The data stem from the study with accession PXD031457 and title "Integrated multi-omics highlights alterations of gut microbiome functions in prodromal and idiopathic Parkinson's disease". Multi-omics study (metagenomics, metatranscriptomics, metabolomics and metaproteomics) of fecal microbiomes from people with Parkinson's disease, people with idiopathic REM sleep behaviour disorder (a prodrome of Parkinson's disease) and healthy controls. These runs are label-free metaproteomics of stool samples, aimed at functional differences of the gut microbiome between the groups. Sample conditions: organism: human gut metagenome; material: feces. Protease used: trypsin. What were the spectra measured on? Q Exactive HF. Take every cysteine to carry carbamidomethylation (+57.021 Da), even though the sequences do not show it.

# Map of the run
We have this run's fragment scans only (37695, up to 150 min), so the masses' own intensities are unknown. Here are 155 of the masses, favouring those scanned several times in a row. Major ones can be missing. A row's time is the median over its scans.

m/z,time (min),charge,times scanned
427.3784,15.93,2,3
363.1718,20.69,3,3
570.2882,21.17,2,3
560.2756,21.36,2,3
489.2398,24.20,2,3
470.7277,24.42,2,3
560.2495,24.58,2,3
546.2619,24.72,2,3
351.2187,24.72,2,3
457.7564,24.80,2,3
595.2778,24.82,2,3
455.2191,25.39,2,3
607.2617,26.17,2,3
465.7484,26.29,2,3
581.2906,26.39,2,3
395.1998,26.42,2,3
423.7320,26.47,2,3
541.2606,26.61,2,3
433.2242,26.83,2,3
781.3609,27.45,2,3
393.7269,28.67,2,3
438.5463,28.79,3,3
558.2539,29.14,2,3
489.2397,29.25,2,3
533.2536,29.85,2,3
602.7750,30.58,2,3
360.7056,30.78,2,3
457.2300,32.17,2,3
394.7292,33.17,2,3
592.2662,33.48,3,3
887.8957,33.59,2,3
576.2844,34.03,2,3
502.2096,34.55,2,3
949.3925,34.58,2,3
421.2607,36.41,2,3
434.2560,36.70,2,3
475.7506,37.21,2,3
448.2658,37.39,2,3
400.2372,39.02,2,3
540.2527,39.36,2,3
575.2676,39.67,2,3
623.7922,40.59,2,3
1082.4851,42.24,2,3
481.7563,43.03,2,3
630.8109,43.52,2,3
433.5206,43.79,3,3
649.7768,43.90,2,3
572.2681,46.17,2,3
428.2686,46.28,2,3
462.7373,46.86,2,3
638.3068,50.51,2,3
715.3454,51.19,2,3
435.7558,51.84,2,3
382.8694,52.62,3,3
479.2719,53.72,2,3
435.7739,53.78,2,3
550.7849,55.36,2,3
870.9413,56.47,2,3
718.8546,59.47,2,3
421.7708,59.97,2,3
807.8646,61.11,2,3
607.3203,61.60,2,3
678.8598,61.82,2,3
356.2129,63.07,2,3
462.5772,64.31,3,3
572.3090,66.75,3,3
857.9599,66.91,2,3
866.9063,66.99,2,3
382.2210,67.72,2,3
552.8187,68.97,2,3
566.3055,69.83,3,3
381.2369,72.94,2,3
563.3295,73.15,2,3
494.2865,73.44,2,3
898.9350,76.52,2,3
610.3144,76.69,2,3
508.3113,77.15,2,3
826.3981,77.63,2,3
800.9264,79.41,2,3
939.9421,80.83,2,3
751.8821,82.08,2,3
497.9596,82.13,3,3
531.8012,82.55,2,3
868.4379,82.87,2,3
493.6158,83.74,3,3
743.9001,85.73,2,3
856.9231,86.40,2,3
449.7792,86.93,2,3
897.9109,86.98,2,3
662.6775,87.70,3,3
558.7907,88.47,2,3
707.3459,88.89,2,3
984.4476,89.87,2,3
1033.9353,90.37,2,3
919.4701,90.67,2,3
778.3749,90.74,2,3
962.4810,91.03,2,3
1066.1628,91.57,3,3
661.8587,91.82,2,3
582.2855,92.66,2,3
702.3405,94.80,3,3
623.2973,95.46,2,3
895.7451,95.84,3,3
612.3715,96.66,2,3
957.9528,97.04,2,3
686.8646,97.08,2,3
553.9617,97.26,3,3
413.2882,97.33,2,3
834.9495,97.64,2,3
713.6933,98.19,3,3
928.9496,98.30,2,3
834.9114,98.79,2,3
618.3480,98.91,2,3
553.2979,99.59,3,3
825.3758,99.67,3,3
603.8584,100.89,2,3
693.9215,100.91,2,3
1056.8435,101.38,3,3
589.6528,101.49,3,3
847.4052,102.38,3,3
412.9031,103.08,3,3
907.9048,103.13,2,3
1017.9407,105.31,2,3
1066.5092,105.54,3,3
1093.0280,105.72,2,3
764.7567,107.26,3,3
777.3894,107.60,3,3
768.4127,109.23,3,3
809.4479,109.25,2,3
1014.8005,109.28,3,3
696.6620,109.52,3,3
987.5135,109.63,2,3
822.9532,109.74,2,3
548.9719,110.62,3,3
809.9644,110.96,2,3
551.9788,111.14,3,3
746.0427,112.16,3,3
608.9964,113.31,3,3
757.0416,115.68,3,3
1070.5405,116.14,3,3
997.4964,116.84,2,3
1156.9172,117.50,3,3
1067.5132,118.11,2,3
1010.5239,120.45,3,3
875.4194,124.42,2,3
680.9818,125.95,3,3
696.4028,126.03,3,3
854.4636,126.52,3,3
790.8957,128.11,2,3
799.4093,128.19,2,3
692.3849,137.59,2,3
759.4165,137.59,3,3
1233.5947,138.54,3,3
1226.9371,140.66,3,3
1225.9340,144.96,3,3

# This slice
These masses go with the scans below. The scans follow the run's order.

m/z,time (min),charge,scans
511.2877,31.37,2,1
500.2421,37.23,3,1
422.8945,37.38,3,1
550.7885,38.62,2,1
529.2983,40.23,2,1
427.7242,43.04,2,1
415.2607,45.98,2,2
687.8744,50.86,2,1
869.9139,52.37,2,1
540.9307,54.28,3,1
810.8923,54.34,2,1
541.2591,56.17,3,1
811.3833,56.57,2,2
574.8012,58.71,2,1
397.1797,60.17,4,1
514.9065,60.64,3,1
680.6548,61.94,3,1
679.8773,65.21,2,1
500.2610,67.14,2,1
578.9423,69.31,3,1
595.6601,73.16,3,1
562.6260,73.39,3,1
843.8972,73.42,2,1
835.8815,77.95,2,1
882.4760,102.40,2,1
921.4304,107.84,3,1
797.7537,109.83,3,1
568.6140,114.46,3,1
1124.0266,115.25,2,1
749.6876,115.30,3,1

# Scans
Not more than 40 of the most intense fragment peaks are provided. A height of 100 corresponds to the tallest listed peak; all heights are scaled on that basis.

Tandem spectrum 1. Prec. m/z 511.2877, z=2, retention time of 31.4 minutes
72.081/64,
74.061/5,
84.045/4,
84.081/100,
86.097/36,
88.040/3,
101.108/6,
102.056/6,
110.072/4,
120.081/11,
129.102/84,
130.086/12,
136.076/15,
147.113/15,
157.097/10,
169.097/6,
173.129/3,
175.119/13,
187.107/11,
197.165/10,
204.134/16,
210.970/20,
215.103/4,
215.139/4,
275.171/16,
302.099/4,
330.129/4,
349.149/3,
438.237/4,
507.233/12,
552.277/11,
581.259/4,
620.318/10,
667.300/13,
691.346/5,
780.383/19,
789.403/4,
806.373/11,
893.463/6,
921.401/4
Matched peaks:
m/z 147.11: y1
m/z 204.13: y2
m/z 275.17: y3
m/z 438.24: y4
m/z 552.28: y6
m/z 667.30: y7
m/z 780.38: y8
m/z 893.46: y9
m/z 129.10: y1-H2O
m/z 130.09: y1-NH3
m/z 187.11: y2-NH3
m/z 101.11: a1
m/z 349.15: internal GGYA
m/z 84.08: Imm-K-NH3
m/z 86.10: Imm-L/I
m/z 88.04: Imm-D
m/z 136.08: Imm-Y
Best match: KLIDGGYAGK, probability 99%

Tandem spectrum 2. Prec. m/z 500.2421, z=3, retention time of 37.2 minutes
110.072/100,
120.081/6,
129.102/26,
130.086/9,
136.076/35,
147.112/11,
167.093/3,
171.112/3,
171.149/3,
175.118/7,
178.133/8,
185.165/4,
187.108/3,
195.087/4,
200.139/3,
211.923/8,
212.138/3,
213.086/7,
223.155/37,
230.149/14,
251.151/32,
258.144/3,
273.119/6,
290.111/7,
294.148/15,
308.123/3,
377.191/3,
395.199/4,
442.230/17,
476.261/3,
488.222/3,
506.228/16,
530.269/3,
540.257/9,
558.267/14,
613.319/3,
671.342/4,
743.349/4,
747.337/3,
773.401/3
Matched peaks:
m/z 147.11: y1
m/z 294.15: y2
m/z 506.23: y4
m/z 251.15: b2
m/z 395.20: b4
m/z 558.27: b5
m/z 671.34: b6
m/z 129.10: y1-H2O
m/z 130.09: y1-NH3
m/z 230.15: y2-CH4SO
m/z 442.23: y4-CH4SO
m/z 488.22: y4-H2O
m/z 377.19: b4-H2O
m/z 540.26: b5-H2O
m/z 223.16: a2
m/z 530.27: a5
m/z 167.09: internal GH-CO
m/z 171.11: internal LG
m/z 195.09: internal GH
m/z 213.09: internal PD
m/z 258.14: internal LGS
m/z 290.11: internal GSY-H2O
m/z 308.12: internal GSY
m/z 110.07: Imm-H
m/z 136.08: Imm-Y
Best match: HLGSYLQGHPDM(+15.99)K, probability 99%

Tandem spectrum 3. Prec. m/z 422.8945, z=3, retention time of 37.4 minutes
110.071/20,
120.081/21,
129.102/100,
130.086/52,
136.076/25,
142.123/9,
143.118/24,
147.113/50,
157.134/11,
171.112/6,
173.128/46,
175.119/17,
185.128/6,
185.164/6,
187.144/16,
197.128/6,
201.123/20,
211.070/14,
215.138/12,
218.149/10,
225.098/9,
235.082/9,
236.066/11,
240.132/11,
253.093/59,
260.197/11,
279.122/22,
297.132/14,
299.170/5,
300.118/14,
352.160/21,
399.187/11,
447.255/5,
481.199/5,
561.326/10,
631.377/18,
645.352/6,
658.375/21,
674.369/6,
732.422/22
Matched peaks:
m/z 147.11: y1
m/z 260.20: y2
m/z 561.33: y5
m/z 658.38: y6
m/z 253.09: b2
m/z 352.16: b3
m/z 481.20: b4
m/z 129.10: y1-H2O
m/z 130.09: y1-NH3
m/z 235.08: b2-H2O
m/z 225.10: a2
m/z 300.12: internal PSD
m/z 399.19: internal PSDV
m/z 110.07: Imm-H
Best match: DHVEKPSDVLK, probability 99%

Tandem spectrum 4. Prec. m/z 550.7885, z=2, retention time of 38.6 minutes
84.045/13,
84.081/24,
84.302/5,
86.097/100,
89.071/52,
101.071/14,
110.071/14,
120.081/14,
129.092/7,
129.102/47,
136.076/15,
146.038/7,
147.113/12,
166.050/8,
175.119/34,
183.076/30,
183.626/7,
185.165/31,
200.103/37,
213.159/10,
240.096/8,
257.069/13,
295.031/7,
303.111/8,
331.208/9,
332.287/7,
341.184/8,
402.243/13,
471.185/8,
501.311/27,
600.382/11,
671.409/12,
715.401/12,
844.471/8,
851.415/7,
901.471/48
Matched peaks:
m/z 175.12: y1
m/z 331.21: y3
m/z 402.24: y4
m/z 501.31: y5
m/z 600.38: y6
m/z 715.40: y7
m/z 901.47: y9
m/z 200.10: b2
m/z 183.08: b2-NH3
m/z 240.10: b3-NH3
m/z 84.05: Imm-E-H2O
m/z 101.07: Imm-Q
Best match: AQGEDVVAGVR, probability 99%

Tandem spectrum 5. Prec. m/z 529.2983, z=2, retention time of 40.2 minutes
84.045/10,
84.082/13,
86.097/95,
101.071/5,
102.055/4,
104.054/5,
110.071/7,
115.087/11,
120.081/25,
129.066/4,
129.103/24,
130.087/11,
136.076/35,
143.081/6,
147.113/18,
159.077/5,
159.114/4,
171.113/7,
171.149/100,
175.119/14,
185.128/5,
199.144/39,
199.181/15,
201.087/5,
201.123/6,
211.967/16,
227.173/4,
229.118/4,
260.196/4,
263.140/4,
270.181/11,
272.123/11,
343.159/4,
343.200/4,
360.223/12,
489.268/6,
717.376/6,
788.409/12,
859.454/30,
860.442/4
Matched peaks:
m/z 147.11: y1
m/z 360.22: y3
m/z 489.27: y4
m/z 717.38: y6
m/z 788.41: y7
m/z 859.45: y8
m/z 199.14: b2
m/z 270.18: b3
m/z 129.10: y1-H2O
m/z 130.09: y1-NH3
m/z 343.20: y3-NH3
m/z 171.15: a2
m/z 115.09: internal AA-CO
m/z 143.08: internal AA
m/z 171.11: internal VA
m/z 201.09: internal AE
m/z 201.12: internal EV-CO
m/z 229.12: internal EV
m/z 272.12: internal AAE
m/z 343.16: internal VEN
m/z 84.05: Imm-E-H2O
m/z 84.08: Imm-K-NH3
m/z 102.06: Imm-E
Best match: VVAAEVENVK, probability 99%

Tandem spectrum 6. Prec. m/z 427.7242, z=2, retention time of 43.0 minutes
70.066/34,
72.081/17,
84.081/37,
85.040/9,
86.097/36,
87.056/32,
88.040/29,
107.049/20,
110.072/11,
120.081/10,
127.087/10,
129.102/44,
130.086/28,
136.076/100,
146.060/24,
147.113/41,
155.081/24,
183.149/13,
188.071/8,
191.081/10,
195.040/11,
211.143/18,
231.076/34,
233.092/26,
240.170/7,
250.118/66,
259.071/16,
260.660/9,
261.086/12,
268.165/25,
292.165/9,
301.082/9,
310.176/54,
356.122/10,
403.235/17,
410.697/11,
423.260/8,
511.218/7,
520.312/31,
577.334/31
Matched peaks:
m/z 147.11: y1
m/z 310.18: y2
m/z 423.26: y3
m/z 520.31: y4
m/z 260.66: y4^2
m/z 577.33: y5
m/z 129.10: y1-H2O
m/z 130.09: y1-NH3
m/z 292.17: y2-H2O
m/z 261.09: b2-NH3
m/z 87.06: a1
m/z 250.12: a2
m/z 127.09: internal GP-CO
m/z 155.08: internal GP
m/z 183.15: internal PI-CO
m/z 211.14: internal PI
m/z 268.17: internal GPI
m/z 70.07: Imm-P
m/z 84.08: Imm-K-NH3
m/z 86.10: Imm-L/I
m/z 136.08: Imm-Y
Best match: NYGPIYK, probability 50%; NYGPLYK, probability 50%
Mass alone cannot separate the I and L versions.

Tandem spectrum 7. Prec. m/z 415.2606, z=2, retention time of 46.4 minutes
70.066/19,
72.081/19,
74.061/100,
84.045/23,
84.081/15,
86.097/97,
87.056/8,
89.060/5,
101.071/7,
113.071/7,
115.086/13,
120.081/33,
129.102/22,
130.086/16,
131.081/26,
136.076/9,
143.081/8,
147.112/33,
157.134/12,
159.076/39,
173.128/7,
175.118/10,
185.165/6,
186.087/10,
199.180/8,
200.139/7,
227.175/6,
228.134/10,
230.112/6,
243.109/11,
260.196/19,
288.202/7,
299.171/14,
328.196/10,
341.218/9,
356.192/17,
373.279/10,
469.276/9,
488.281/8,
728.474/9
Matched peaks:
m/z 147.11: y1
m/z 260.20: y2
m/z 373.28: y3
m/z 159.08: b2
m/z 230.11: b3
m/z 129.10: y1-H2O
m/z 130.09: y1-NH3
m/z 74.06: a1
m/z 131.08: a2
m/z 186.09: internal AN
m/z 199.18: internal II-CO
m/z 200.14: internal NI-CO
m/z 227.18: internal II
m/z 228.13: internal NI
m/z 243.11: internal GAN
m/z 299.17: internal ANI
m/z 341.22: internal NII
m/z 356.19: internal GANI
m/z 84.08: Imm-K-NH3
m/z 86.10: Imm-L/I
m/z 87.06: Imm-N
Best match: TGANIILK, probability 99%

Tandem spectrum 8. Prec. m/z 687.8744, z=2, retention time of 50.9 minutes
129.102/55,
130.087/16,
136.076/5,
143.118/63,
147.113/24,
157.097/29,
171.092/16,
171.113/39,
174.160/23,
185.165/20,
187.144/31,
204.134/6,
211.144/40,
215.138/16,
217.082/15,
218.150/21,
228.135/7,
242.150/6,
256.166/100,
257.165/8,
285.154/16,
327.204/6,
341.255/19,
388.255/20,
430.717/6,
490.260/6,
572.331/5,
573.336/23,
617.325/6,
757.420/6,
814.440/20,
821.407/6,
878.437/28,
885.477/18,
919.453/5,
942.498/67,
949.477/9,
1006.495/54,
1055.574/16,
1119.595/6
Matched peaks:
m/z 147.11: y1
m/z 218.15: y2
m/z 388.26: y4
m/z 573.34: y6
m/z 821.41: y8
m/z 878.44: y9
m/z 949.48: y10
m/z 1006.50: y11
m/z 1119.60: y12
m/z 157.10: b2
m/z 256.17: b3
m/z 130.09: y1-NH3
m/z 757.42: y8-CH4SO
m/z 814.44: y9-CH4SO
m/z 430.72: y9-H2O^2
m/z 885.48: y10-CH4SO
m/z 942.50: y11-CH4SO
m/z 129.10: a2
m/z 143.12: internal IG-CO
m/z 171.11: internal IG
m/z 242.15: internal IGA
m/z 327.20: internal GVIG
Best match: VGVIGAGTM(+15.99)GQGIAK, probability 99%

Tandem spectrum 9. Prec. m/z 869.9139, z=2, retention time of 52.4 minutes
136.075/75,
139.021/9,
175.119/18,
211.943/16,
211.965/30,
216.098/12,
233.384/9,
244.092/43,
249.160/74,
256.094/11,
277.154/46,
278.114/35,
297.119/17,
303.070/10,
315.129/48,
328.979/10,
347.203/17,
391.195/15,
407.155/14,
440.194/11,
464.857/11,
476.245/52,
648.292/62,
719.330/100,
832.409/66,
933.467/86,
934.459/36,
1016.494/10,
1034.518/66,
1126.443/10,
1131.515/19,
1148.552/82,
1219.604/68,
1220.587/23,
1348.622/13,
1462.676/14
Matched peaks:
m/z 175.12: y1
m/z 347.20: y3
m/z 476.25: y4
m/z 648.29: y6
m/z 719.33: y7
m/z 832.41: y8
m/z 933.47: y9
m/z 1034.52: y10
m/z 1219.60: y12
m/z 1348.62: y13
m/z 1462.68: y14
m/z 277.15: b2
m/z 391.20: b3
m/z 1148.55: b11
m/z 1016.49: y10-H2O
m/z 1131.52: b11-NH3
m/z 249.16: a2
m/z 216.10: internal NT
m/z 244.09: internal NE
m/z 278.11: internal YN
m/z 297.12: internal NEA-H2O
m/z 315.13: internal NEA
m/z 407.16: internal YNE
m/z 136.08: Imm-Y
Best match: LYNEANTTLAGDETAR, probability 99%

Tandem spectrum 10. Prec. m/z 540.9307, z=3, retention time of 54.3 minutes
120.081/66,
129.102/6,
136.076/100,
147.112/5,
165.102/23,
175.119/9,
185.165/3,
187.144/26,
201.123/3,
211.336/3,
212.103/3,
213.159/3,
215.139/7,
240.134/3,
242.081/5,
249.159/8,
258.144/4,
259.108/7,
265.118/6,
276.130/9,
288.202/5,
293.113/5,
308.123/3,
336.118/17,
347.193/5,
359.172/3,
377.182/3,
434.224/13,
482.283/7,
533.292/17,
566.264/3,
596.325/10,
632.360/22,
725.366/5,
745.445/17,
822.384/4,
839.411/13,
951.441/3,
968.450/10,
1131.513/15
Matched peaks:
m/z 175.12: y1
m/z 288.20: y2
m/z 482.28: y4
m/z 596.33: y5
m/z 725.37: y6
m/z 839.41: y7
m/z 968.45: y8
m/z 1131.51: y9
m/z 566.26: y9^2
m/z 276.13: b2
m/z 377.18: b3
m/z 822.38: y7-NH3
m/z 259.11: b2-NH3
m/z 359.17: b3-H2O
m/z 187.14: internal TL-CO
m/z 215.14: internal TL
m/z 265.12: internal YE-CO
m/z 293.11: internal YE
m/z 120.08: Imm-F
m/z 136.08: Imm-Y
Best match: FQTLYENENGHIR, probability 99%

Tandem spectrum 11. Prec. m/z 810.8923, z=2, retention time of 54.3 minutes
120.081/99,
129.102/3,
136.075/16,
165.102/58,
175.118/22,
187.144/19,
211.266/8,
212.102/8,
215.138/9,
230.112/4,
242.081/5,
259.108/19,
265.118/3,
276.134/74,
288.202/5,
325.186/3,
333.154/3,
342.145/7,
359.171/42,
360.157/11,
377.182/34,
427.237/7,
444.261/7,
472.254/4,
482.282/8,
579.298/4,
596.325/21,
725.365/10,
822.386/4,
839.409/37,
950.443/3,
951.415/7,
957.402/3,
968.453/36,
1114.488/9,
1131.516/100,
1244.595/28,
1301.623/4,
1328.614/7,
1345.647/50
Same neutral mass as scan 10, in a different charge state and at about the same time. Recurring here: that scan's y1, y2, y4, y5, y6, y7, y8 and y9.
Matched peaks:
m/z 175.12: y1
m/z 288.20: y2
m/z 482.28: y4
m/z 596.33: y5
m/z 725.37: y6
m/z 839.41: y7
m/z 968.45: y8
m/z 1131.52: y9
m/z 1244.60: y10
m/z 1345.65: y11
m/z 276.13: b2
m/z 377.18: b3
m/z 579.30: y5-NH3
m/z 822.39: y7-NH3
m/z 950.44: y8-H2O
m/z 1114.49: y9-NH3
m/z 1328.61: y11-NH3
m/z 259.11: b2-NH3
m/z 359.17: b3-H2O
m/z 360.16: b3-NH3
m/z 472.25: b4-H2O
m/z 187.14: internal TL-CO
m/z 212.10: internal QT-H2O
m/z 215.14: internal TL
m/z 230.11: internal QT
m/z 120.08: Imm-F
m/z 136.08: Imm-Y
Best match: FQTLYENENGHIR, probability 99%

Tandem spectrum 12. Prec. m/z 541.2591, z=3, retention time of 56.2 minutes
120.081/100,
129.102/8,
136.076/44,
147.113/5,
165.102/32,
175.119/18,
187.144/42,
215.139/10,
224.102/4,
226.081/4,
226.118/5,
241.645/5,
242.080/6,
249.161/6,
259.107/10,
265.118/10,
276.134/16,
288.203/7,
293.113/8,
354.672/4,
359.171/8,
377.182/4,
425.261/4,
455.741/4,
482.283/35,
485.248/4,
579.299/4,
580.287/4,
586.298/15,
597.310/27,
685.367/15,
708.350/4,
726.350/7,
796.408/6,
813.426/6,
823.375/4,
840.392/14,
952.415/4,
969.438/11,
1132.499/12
Against scan 10, the neutral mass is about 0.99 Da heavier. Shared peaks include that scan's b2, b3, y1, y2 and y4. Moved by the same mass: that scan's y5 to 597.31, y6 to 726.35, y7 to 840.39, y8 to 969.44, y9 to 1132.50.
Matched peaks:
m/z 175.12: y1
m/z 288.20: y2
m/z 425.26: y3
m/z 482.28: y4
m/z 241.65: y4^2
m/z 597.31: y5
m/z 726.35: y6
m/z 840.39: y7
m/z 969.44: y8
m/z 1132.50: y9
m/z 276.13: b2
m/z 377.18: b3
m/z 580.29: y5-NH3
m/z 354.67: y6-H2O^2
m/z 823.38: y7-NH3
m/z 952.42: y8-NH3
m/z 259.11: b2-NH3
m/z 359.17: b3-H2O
m/z 187.14: internal TL-CO
m/z 215.14: internal TL
m/z 265.12: internal YE-CO
m/z 293.11: internal YE
m/z 120.08: Imm-F
m/z 136.08: Imm-Y
Best match: FQTLYENEN(+0.98)GHIR, probability 99%

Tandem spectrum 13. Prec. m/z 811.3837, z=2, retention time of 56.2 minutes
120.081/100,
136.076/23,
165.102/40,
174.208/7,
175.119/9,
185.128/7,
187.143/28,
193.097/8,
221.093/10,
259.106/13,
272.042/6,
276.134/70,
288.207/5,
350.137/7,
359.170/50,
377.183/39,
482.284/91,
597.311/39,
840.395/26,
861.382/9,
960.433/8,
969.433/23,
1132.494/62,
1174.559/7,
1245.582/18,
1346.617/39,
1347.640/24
The same neutral mass as scan 12, in a different charge state and at about the same time. The peaks in common include that scan's b3, y1, y2, y4, y5, y7, y8 and y9.
Matched peaks:
m/z 175.12: y1
m/z 288.21: y2
m/z 482.28: y4
m/z 597.31: y5
m/z 840.40: y7
m/z 969.43: y8
m/z 1132.49: y9
m/z 1245.58: y10
m/z 1346.62: y11
m/z 276.13: b2
m/z 377.18: b3
m/z 259.11: b2-NH3
m/z 359.17: b3-H2O
m/z 120.08: Imm-F
m/z 136.08: Imm-Y
Best match: FQTLYENEN(+0.98)GHIR, probability 99%

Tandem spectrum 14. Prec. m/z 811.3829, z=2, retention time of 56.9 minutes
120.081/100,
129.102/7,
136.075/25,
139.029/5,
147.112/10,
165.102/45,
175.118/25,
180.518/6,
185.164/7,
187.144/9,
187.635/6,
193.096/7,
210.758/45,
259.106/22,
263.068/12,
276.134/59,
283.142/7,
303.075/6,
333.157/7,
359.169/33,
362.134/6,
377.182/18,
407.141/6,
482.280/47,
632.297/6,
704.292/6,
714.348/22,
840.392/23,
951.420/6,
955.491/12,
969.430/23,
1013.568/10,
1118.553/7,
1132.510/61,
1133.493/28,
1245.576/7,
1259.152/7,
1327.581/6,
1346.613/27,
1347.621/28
The same precursor as scan 13. The peaks in common include that scan's b3, y1, y4, y7, y8, y9, y10 and y11.
Matched peaks:
m/z 175.12: y1
m/z 482.28: y4
m/z 840.39: y7
m/z 969.43: y8
m/z 1132.51: y9
m/z 1245.58: y10
m/z 1346.61: y11
m/z 276.13: b2
m/z 377.18: b3
m/z 951.42: y8-H2O
m/z 259.11: b2-NH3
m/z 359.17: b3-H2O
m/z 120.08: Imm-F
m/z 136.08: Imm-Y
m/z 1347.62: y11 13C
Best match: FQTLYENEN(+0.98)GHIR, probability 95%

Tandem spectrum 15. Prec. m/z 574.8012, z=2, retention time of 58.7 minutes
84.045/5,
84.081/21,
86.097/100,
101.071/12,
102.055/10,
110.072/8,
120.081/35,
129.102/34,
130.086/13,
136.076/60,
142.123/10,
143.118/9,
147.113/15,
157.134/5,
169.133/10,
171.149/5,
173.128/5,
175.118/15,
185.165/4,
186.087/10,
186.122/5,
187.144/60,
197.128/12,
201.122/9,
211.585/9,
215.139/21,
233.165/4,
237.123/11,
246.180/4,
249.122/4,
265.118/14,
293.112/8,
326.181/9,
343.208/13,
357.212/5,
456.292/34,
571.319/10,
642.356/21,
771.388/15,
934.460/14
Matched peaks:
m/z 175.12: y1
m/z 343.21: y3
m/z 456.29: y4
m/z 571.32: y5
m/z 642.36: y6
m/z 934.46: y8
m/z 215.14: b2
m/z 326.18: y3-NH3
m/z 197.13: b2-H2O
m/z 187.14: a2
m/z 237.12: internal TY-CO
m/z 265.12: internal TY
m/z 293.11: internal YE
m/z 84.05: Imm-E-H2O
m/z 86.10: Imm-L/I
m/z 102.06: Imm-E
m/z 136.08: Imm-Y
Best match: LTYEADLPAR, probability 99%

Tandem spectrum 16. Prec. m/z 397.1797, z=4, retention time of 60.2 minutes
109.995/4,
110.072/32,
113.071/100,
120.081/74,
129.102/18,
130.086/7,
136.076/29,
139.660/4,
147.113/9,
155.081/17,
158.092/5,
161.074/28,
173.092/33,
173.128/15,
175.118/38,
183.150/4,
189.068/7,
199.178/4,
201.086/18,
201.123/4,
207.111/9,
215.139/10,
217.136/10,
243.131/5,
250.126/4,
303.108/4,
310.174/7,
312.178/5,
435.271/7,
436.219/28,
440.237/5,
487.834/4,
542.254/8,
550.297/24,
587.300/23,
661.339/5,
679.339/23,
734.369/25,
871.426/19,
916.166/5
Matched peaks:
m/z 175.12: y1
m/z 312.18: y2
m/z 440.24: y3
m/z 587.30: y4
m/z 734.37: y5
m/z 871.43: y6
m/z 436.22: y6^2
m/z 542.25: y8^2
m/z 189.07: b2
m/z 158.09: y1-NH3
m/z 161.07: a2
m/z 173.09: internal AE-CO
m/z 201.09: internal AE
m/z 110.07: Imm-H
m/z 120.08: Imm-F
Best match: GMAENPDHFFQHR, probability 99%

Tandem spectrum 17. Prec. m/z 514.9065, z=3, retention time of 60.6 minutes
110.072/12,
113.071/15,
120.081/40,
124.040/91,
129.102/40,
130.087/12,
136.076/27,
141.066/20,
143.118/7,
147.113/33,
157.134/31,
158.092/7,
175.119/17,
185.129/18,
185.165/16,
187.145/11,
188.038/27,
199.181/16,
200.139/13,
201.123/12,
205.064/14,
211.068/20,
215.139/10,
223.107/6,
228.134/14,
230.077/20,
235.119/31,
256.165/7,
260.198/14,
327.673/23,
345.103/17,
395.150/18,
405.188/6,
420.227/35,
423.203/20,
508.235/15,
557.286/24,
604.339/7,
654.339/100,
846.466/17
Matched peaks:
m/z 147.11: y1
m/z 260.20: y2
m/z 420.23: y3
m/z 557.29: y4
m/z 654.34: y5
m/z 327.67: y5^2
m/z 205.06: b2
m/z 129.10: y1-H2O
m/z 130.09: y1-NH3
m/z 141.07: b2-CH4SO
m/z 345.10: internal NDD
m/z 395.15: internal PHC
m/z 508.24: internal IPHC
m/z 110.07: Imm-H
Best match: GM(+15.99)NDDLNIPHCIK, probability 99%

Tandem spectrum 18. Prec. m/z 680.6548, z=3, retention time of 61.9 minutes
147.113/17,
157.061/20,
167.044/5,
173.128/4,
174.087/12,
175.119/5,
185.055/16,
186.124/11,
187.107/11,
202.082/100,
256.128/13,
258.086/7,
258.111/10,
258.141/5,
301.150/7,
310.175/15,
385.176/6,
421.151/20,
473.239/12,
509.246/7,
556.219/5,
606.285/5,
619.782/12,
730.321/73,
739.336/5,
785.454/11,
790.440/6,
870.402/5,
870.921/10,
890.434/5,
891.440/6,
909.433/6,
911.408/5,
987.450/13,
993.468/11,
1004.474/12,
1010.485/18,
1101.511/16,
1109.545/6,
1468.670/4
Matched peaks:
m/z 147.11: y1
m/z 310.18: y2
m/z 473.24: y3
m/z 730.32: y5
m/z 987.45: y8
m/z 1101.51: y9
m/z 619.78: y10^2
m/z 870.40: y15^2
m/z 202.08: b2
m/z 301.15: b3
m/z 606.29: b12^2
m/z 185.06: b2-NH3
m/z 385.18: b4-NH3
m/z 174.09: a2
m/z 421.15: internal PCY
Best match: SNVTGITEHNTGVPCYYK, probability 99%

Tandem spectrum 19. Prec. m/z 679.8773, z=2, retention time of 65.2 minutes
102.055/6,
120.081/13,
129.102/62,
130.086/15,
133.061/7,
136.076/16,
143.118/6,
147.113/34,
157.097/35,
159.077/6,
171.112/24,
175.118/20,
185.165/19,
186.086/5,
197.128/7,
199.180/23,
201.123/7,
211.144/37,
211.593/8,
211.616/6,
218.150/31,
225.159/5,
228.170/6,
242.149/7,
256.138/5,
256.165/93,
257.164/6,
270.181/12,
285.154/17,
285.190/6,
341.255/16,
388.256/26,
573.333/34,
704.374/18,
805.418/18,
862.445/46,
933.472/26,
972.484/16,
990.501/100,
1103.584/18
Compared with scan 8, the neutral mass is about 15.99 Da lighter. Recurring here: that scan's b2, b3, y1, y2, y4 and y6. Shifted by that mass: scan 8's y8 to 805.42, y9 to 862.45, y10 to 933.47, y11 to 990.50, y12 to 1103.58.
Matched peaks:
m/z 147.11: y1
m/z 218.15: y2
m/z 388.26: y4
m/z 573.33: y6
m/z 704.37: y7
m/z 805.42: y8
m/z 862.45: y9
m/z 933.47: y10
m/z 990.50: y11
m/z 1103.58: y12
m/z 157.10: b2
m/z 256.17: b3
m/z 130.09: y1-NH3
m/z 201.12: y2-NH3
m/z 972.48: y11-H2O
m/z 129.10: a2
m/z 228.17: a3
m/z 143.12: internal IG-CO
m/z 159.08: internal GT
m/z 171.11: internal IG
m/z 186.09: internal GQ
m/z 242.15: internal IGA
m/z 270.18: internal GVI
Best match: VGVIGAGTMGQGIAK, probability 99%

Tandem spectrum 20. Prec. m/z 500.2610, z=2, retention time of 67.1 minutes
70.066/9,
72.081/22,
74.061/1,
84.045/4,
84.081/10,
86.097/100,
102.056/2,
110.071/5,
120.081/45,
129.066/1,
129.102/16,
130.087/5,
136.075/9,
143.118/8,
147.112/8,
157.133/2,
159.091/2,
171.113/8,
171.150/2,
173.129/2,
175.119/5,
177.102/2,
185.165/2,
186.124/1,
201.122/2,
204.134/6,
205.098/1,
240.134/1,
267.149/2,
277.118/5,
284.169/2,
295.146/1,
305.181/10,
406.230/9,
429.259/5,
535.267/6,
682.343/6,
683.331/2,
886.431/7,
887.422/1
Matched peaks:
m/z 147.11: y1
m/z 204.13: y2
m/z 305.18: y3
m/z 406.23: y4
m/z 535.27: y5
m/z 682.34: y6
m/z 886.43: y8
m/z 171.11: b2
m/z 129.10: y1-H2O
m/z 130.09: y1-NH3
m/z 186.12: y2-H2O
m/z 143.12: a2
m/z 177.10: internal GF-CO
m/z 205.10: internal GF
m/z 267.15: internal FF-CO
m/z 277.12: internal FE
m/z 295.15: internal FF
m/z 74.06: Imm-T
m/z 84.05: Imm-E-H2O
m/z 84.08: Imm-K-NH3
m/z 86.10: Imm-L/I
m/z 102.06: Imm-E
m/z 120.08: Imm-F
Best match: IGFFETTGK, probability 99%

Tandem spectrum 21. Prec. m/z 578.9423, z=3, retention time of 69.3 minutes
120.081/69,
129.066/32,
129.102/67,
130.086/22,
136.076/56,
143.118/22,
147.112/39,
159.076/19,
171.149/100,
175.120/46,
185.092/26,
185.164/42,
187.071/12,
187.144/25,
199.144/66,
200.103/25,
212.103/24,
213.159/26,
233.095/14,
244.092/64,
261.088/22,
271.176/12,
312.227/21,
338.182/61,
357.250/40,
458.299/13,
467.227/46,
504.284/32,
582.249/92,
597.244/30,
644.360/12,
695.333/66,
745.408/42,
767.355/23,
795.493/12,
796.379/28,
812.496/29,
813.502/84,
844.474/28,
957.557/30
Matched peaks:
m/z 175.12: y1
m/z 338.18: y2
m/z 467.23: y3
m/z 582.25: y4
m/z 695.33: y5
m/z 796.38: y6
m/z 187.07: b2
m/z 597.24: b5
m/z 767.36: b7
m/z 159.08: a2
m/z 136.08: Imm-Y
Best match: GELHCIGATTLDEYR, probability 99%

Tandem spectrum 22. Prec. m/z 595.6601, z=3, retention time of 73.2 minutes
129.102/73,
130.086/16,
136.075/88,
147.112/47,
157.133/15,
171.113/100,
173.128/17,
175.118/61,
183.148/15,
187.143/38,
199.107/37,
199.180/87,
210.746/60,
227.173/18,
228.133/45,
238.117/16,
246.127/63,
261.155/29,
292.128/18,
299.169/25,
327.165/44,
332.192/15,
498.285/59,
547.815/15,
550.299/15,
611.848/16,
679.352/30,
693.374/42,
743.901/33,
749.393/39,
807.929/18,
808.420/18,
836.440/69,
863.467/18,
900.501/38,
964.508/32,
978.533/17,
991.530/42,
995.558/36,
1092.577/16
Matched peaks:
m/z 175.12: y1
m/z 995.56: y8
m/z 498.29: y8^2
m/z 547.82: y9^2
m/z 611.85: y10^2
m/z 693.37: y11^2
m/z 743.90: y12^2
m/z 807.93: y14^2
m/z 836.44: y15^2
m/z 171.11: b2
m/z 228.13: b3
m/z 299.17: b4
m/z 978.53: y8-NH3
m/z 292.13: internal YQ
m/z 136.08: Imm-Y
Best match: IGGATYQVPIEVRPD(+14.02)R, probability 40%; IGGATYQVPIE(+14.02)VRPDR, probability 25%; IGGATYQVPIEVR(+14.02)PDR, probability 20%
The fragments leave the site open.

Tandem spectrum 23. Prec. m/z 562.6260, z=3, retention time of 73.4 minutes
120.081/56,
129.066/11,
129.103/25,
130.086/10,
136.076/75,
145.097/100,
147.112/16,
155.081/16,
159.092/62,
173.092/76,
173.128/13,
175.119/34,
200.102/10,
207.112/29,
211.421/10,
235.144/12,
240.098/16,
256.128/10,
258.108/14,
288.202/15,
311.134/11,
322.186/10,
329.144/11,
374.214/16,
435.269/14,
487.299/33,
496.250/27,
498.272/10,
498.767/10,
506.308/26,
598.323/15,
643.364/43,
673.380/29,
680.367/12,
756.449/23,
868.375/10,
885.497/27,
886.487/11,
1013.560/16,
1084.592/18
Matched peaks:
m/z 175.12: y1
m/z 288.20: y2
m/z 435.27: y3
m/z 506.31: y4
m/z 643.36: y5
m/z 322.19: y5^2
m/z 756.45: y6
m/z 885.50: y7
m/z 1013.56: y8
m/z 1084.59: y9
m/z 173.09: b2
m/z 498.27: y8-H2O^2
m/z 498.77: y8-NH3^2
m/z 155.08: b2-H2O
m/z 256.13: b3-H2O
m/z 145.10: a2
m/z 200.10: internal QA
m/z 240.10: internal EQ-H2O
m/z 258.11: internal EQ
m/z 311.13: internal AEQ-H2O
m/z 329.14: internal AEQ
m/z 120.08: Imm-F
Best match: TATAEQAQEIHAFIR, probability 99%

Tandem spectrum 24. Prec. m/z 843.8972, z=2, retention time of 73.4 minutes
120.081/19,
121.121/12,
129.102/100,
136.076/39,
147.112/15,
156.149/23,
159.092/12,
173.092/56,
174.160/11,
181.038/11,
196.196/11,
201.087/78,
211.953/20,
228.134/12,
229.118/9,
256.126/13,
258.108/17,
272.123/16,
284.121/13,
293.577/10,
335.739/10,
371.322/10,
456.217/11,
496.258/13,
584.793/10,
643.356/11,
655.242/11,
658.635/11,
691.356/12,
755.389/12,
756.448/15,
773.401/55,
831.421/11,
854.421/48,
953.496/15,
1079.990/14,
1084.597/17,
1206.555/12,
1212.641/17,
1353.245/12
Matched peaks:
m/z 147.11: y1
m/z 691.36: y7
m/z 854.42: y8
m/z 953.50: y9
m/z 201.09: b2
m/z 272.12: b3
m/z 129.10: y1-H2O
m/z 173.09: a2
m/z 258.11: internal AEG
m/z 120.08: Imm-F
m/z 136.08: Imm-Y
Best match: AEAEGFEVYTAAEATK, probability 90%

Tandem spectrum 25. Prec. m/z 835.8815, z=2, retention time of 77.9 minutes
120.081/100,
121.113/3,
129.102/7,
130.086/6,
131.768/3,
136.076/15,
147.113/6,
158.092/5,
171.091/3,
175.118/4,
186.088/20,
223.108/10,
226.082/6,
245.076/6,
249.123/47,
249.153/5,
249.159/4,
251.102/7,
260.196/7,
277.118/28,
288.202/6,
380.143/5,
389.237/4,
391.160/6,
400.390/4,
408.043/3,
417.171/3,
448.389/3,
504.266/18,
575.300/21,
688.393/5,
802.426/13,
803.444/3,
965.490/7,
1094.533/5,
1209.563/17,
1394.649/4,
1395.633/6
Matched peaks:
m/z 147.11: y1
m/z 260.20: y2
m/z 389.24: y3
m/z 504.27: y4
m/z 575.30: y5
m/z 688.39: y6
m/z 802.43: y7
m/z 965.49: y8
m/z 1094.53: y9
m/z 1209.56: y10
m/z 1394.65: y12
m/z 277.12: b2
m/z 391.16: b3
m/z 129.10: y1-H2O
m/z 130.09: y1-NH3
m/z 249.12: a2
m/z 158.09: internal NA-CO
m/z 186.09: internal NA
m/z 245.08: internal DE
m/z 120.08: Imm-F
m/z 136.08: Imm-Y
Best match: FENADEYNLADEIK, probability 99%

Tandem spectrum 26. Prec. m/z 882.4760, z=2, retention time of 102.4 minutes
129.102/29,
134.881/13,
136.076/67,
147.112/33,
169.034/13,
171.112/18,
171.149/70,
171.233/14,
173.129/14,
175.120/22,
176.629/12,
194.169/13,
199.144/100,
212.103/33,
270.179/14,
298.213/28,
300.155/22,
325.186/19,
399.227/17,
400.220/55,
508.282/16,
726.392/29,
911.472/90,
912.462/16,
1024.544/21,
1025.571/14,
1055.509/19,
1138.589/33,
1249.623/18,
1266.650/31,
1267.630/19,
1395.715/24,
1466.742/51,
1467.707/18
Matched peaks:
m/z 175.12: y1
m/z 508.28: y4
m/z 726.39: y6
m/z 911.47: y8
m/z 1024.54: y9
m/z 1138.59: y10
m/z 1266.65: y11
m/z 1395.72: y12
m/z 1466.74: y13
m/z 199.14: b2
m/z 298.21: b3
m/z 1249.62: y11-NH3
m/z 171.15: a2
m/z 171.11: internal VA
m/z 270.18: internal VVA
m/z 300.16: internal VAE
m/z 136.08: Imm-Y
Best match: VVVAEQNLGQFAGYLR, probability 99%

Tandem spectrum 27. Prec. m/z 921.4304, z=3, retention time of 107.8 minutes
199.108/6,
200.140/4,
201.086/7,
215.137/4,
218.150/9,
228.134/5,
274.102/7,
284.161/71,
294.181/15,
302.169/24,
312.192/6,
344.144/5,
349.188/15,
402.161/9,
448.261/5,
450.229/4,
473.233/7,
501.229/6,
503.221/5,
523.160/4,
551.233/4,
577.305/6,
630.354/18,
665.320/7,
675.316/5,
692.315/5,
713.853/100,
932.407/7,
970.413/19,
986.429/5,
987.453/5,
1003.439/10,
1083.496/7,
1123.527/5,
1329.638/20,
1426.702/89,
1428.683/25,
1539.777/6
Matched peaks:
m/z 218.15: y2
m/z 349.19: y3
m/z 448.26: y4
m/z 577.31: y5
m/z 692.32: y6
m/z 970.41: y8
m/z 1083.50: y9
m/z 274.10: b3
m/z 402.16: b4
m/z 501.23: b5
m/z 932.41: b9
m/z 1003.44: b10
m/z 200.14: y2-H2O
m/z 987.45: y17-H2O^2
m/z 986.43: b10-NH3
m/z 473.23: a5
m/z 294.18: internal PIT-H2O
m/z 312.19: internal PIT
m/z 344.14: internal DEV
Best match: SGEQVGPNYAPITAEYLDYDEVMAK picked at isotope +2, probability 99%

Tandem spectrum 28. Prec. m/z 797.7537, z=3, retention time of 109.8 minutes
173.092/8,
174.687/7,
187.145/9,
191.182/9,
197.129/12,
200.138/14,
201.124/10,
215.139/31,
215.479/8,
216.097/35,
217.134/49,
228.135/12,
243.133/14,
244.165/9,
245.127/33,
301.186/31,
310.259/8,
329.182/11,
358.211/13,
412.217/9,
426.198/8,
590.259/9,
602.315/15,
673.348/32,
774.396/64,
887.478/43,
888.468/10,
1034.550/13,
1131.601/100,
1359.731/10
Matched peaks:
m/z 244.17: y2
m/z 301.19: y3
m/z 602.32: y6
m/z 673.35: y7
m/z 774.40: y8
m/z 887.48: y9
m/z 1034.55: y10
m/z 1131.60: y11
m/z 243.13: b2
m/z 412.22: y4-H2O
m/z 215.14: a2
m/z 173.09: internal TA
m/z 200.14: internal NI-CO
m/z 201.12: internal LS
m/z 216.10: internal TN
m/z 217.13: internal PF-CO
m/z 228.14: internal NI
m/z 245.13: internal PF
m/z 329.18: internal TNI
m/z 358.21: internal LPF
Best match: ELSTATTTNINLPFITATAEGPK picked at isotope +1, probability 90%

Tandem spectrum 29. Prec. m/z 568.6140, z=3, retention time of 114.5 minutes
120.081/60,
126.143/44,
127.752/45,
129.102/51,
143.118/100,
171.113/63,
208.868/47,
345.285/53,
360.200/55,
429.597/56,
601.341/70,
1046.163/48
Matched peaks:
m/z 360.20: y3
m/z 601.34: y6
m/z 171.11: b2
m/z 143.12: a2
Best match: AVEDMIEDISGALANR, probability 60%

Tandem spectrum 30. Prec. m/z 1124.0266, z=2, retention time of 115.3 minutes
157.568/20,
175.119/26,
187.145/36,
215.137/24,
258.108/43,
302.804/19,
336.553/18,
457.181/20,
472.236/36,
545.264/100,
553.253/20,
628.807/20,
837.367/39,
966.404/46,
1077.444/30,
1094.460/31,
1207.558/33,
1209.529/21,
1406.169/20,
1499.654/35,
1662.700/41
Matched peaks:
m/z 175.12: y1
m/z 545.26: y5
m/z 837.37: y7
m/z 966.40: y8
m/z 1094.46: y9
m/z 1207.56: y10
m/z 1499.65: y12
m/z 1662.70: y13
m/z 215.14: b2
m/z 472.24: b4
m/z 1077.44: y9-NH3
m/z 187.15: a2
m/z 258.11: internal QE
Best match: TIQELYEYLQEYEGPTDR, probability 99%

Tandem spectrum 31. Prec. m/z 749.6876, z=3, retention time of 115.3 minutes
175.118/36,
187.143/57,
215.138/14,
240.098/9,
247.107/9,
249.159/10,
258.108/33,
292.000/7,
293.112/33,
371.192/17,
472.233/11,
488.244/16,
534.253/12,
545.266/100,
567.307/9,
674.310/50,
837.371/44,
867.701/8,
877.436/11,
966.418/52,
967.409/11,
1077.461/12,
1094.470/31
The same neutral mass as scan 30, in a different charge state and at about the same time. The peaks in common include that scan's b2, b4, y1, y5, y7, y8 and y9.
Matched peaks:
m/z 175.12: y1
m/z 488.24: y4
m/z 545.27: y5
m/z 674.31: y6
m/z 837.37: y7
m/z 966.42: y8
m/z 1094.47: y9
m/z 215.14: b2
m/z 472.23: b4
m/z 877.44: b7
m/z 567.31: b5-H2O
m/z 187.14: a2
m/z 240.10: internal QE-H2O
m/z 258.11: internal QE
m/z 293.11: internal YE
m/z 371.19: internal IQE
m/z 534.25: internal QELY
Best match: TIQELYEYLQEYEGPTDR, probability 99%

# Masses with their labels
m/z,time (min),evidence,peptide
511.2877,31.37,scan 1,KLIDGGYAGK
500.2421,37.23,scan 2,HLGSYLQGHPDM(+15.99)K
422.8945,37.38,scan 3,DHVEKPSDVLK
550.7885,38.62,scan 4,AQGEDVVAGVR
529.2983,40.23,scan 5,VVAAEVENVK
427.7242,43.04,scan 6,NYGPIYK (I or L uncertain)
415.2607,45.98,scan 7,TGANIILK
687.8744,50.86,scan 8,VGVIGAGTM(+15.99)GQGIAK
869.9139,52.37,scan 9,LYNEANTTLAGDETAR
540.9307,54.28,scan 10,FQTLYENENGHIR
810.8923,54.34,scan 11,FQTLYENENGHIR
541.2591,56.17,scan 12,FQTLYENEN(+0.98)GHIR
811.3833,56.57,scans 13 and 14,FQTLYENEN(+0.98)GHIR
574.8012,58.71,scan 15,LTYEADLPAR
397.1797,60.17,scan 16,GMAENPDHFFQHR
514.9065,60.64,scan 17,GM(+15.99)NDDLNIPHCIK
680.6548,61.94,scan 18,SNVTGITEHNTGVPCYYK
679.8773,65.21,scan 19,VGVIGAGTMGQGIAK
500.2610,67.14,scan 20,IGFFETTGK
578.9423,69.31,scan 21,GELHCIGATTLDEYR
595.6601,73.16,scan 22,IGGATYQVPIEVRPD(+14.02)R (site uncertain)
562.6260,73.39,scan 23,TATAEQAQEIHAFIR
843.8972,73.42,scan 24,AEAEGFEVYTAAEATK
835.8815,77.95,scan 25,FENADEYNLADEIK
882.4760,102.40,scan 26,VVVAEQNLGQFAGYLR
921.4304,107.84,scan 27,SGEQVGPNYAPITAEYLDYDEVMAK picked at isotope +2
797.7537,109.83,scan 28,ELSTATTTNINLPFITATAEGPK picked at isotope +1
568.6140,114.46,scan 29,AVEDMIEDISGALANR (uncertain)
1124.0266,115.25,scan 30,TIQELYEYLQEYEGPTDR
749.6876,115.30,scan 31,TIQELYEYLQEYEGPTDR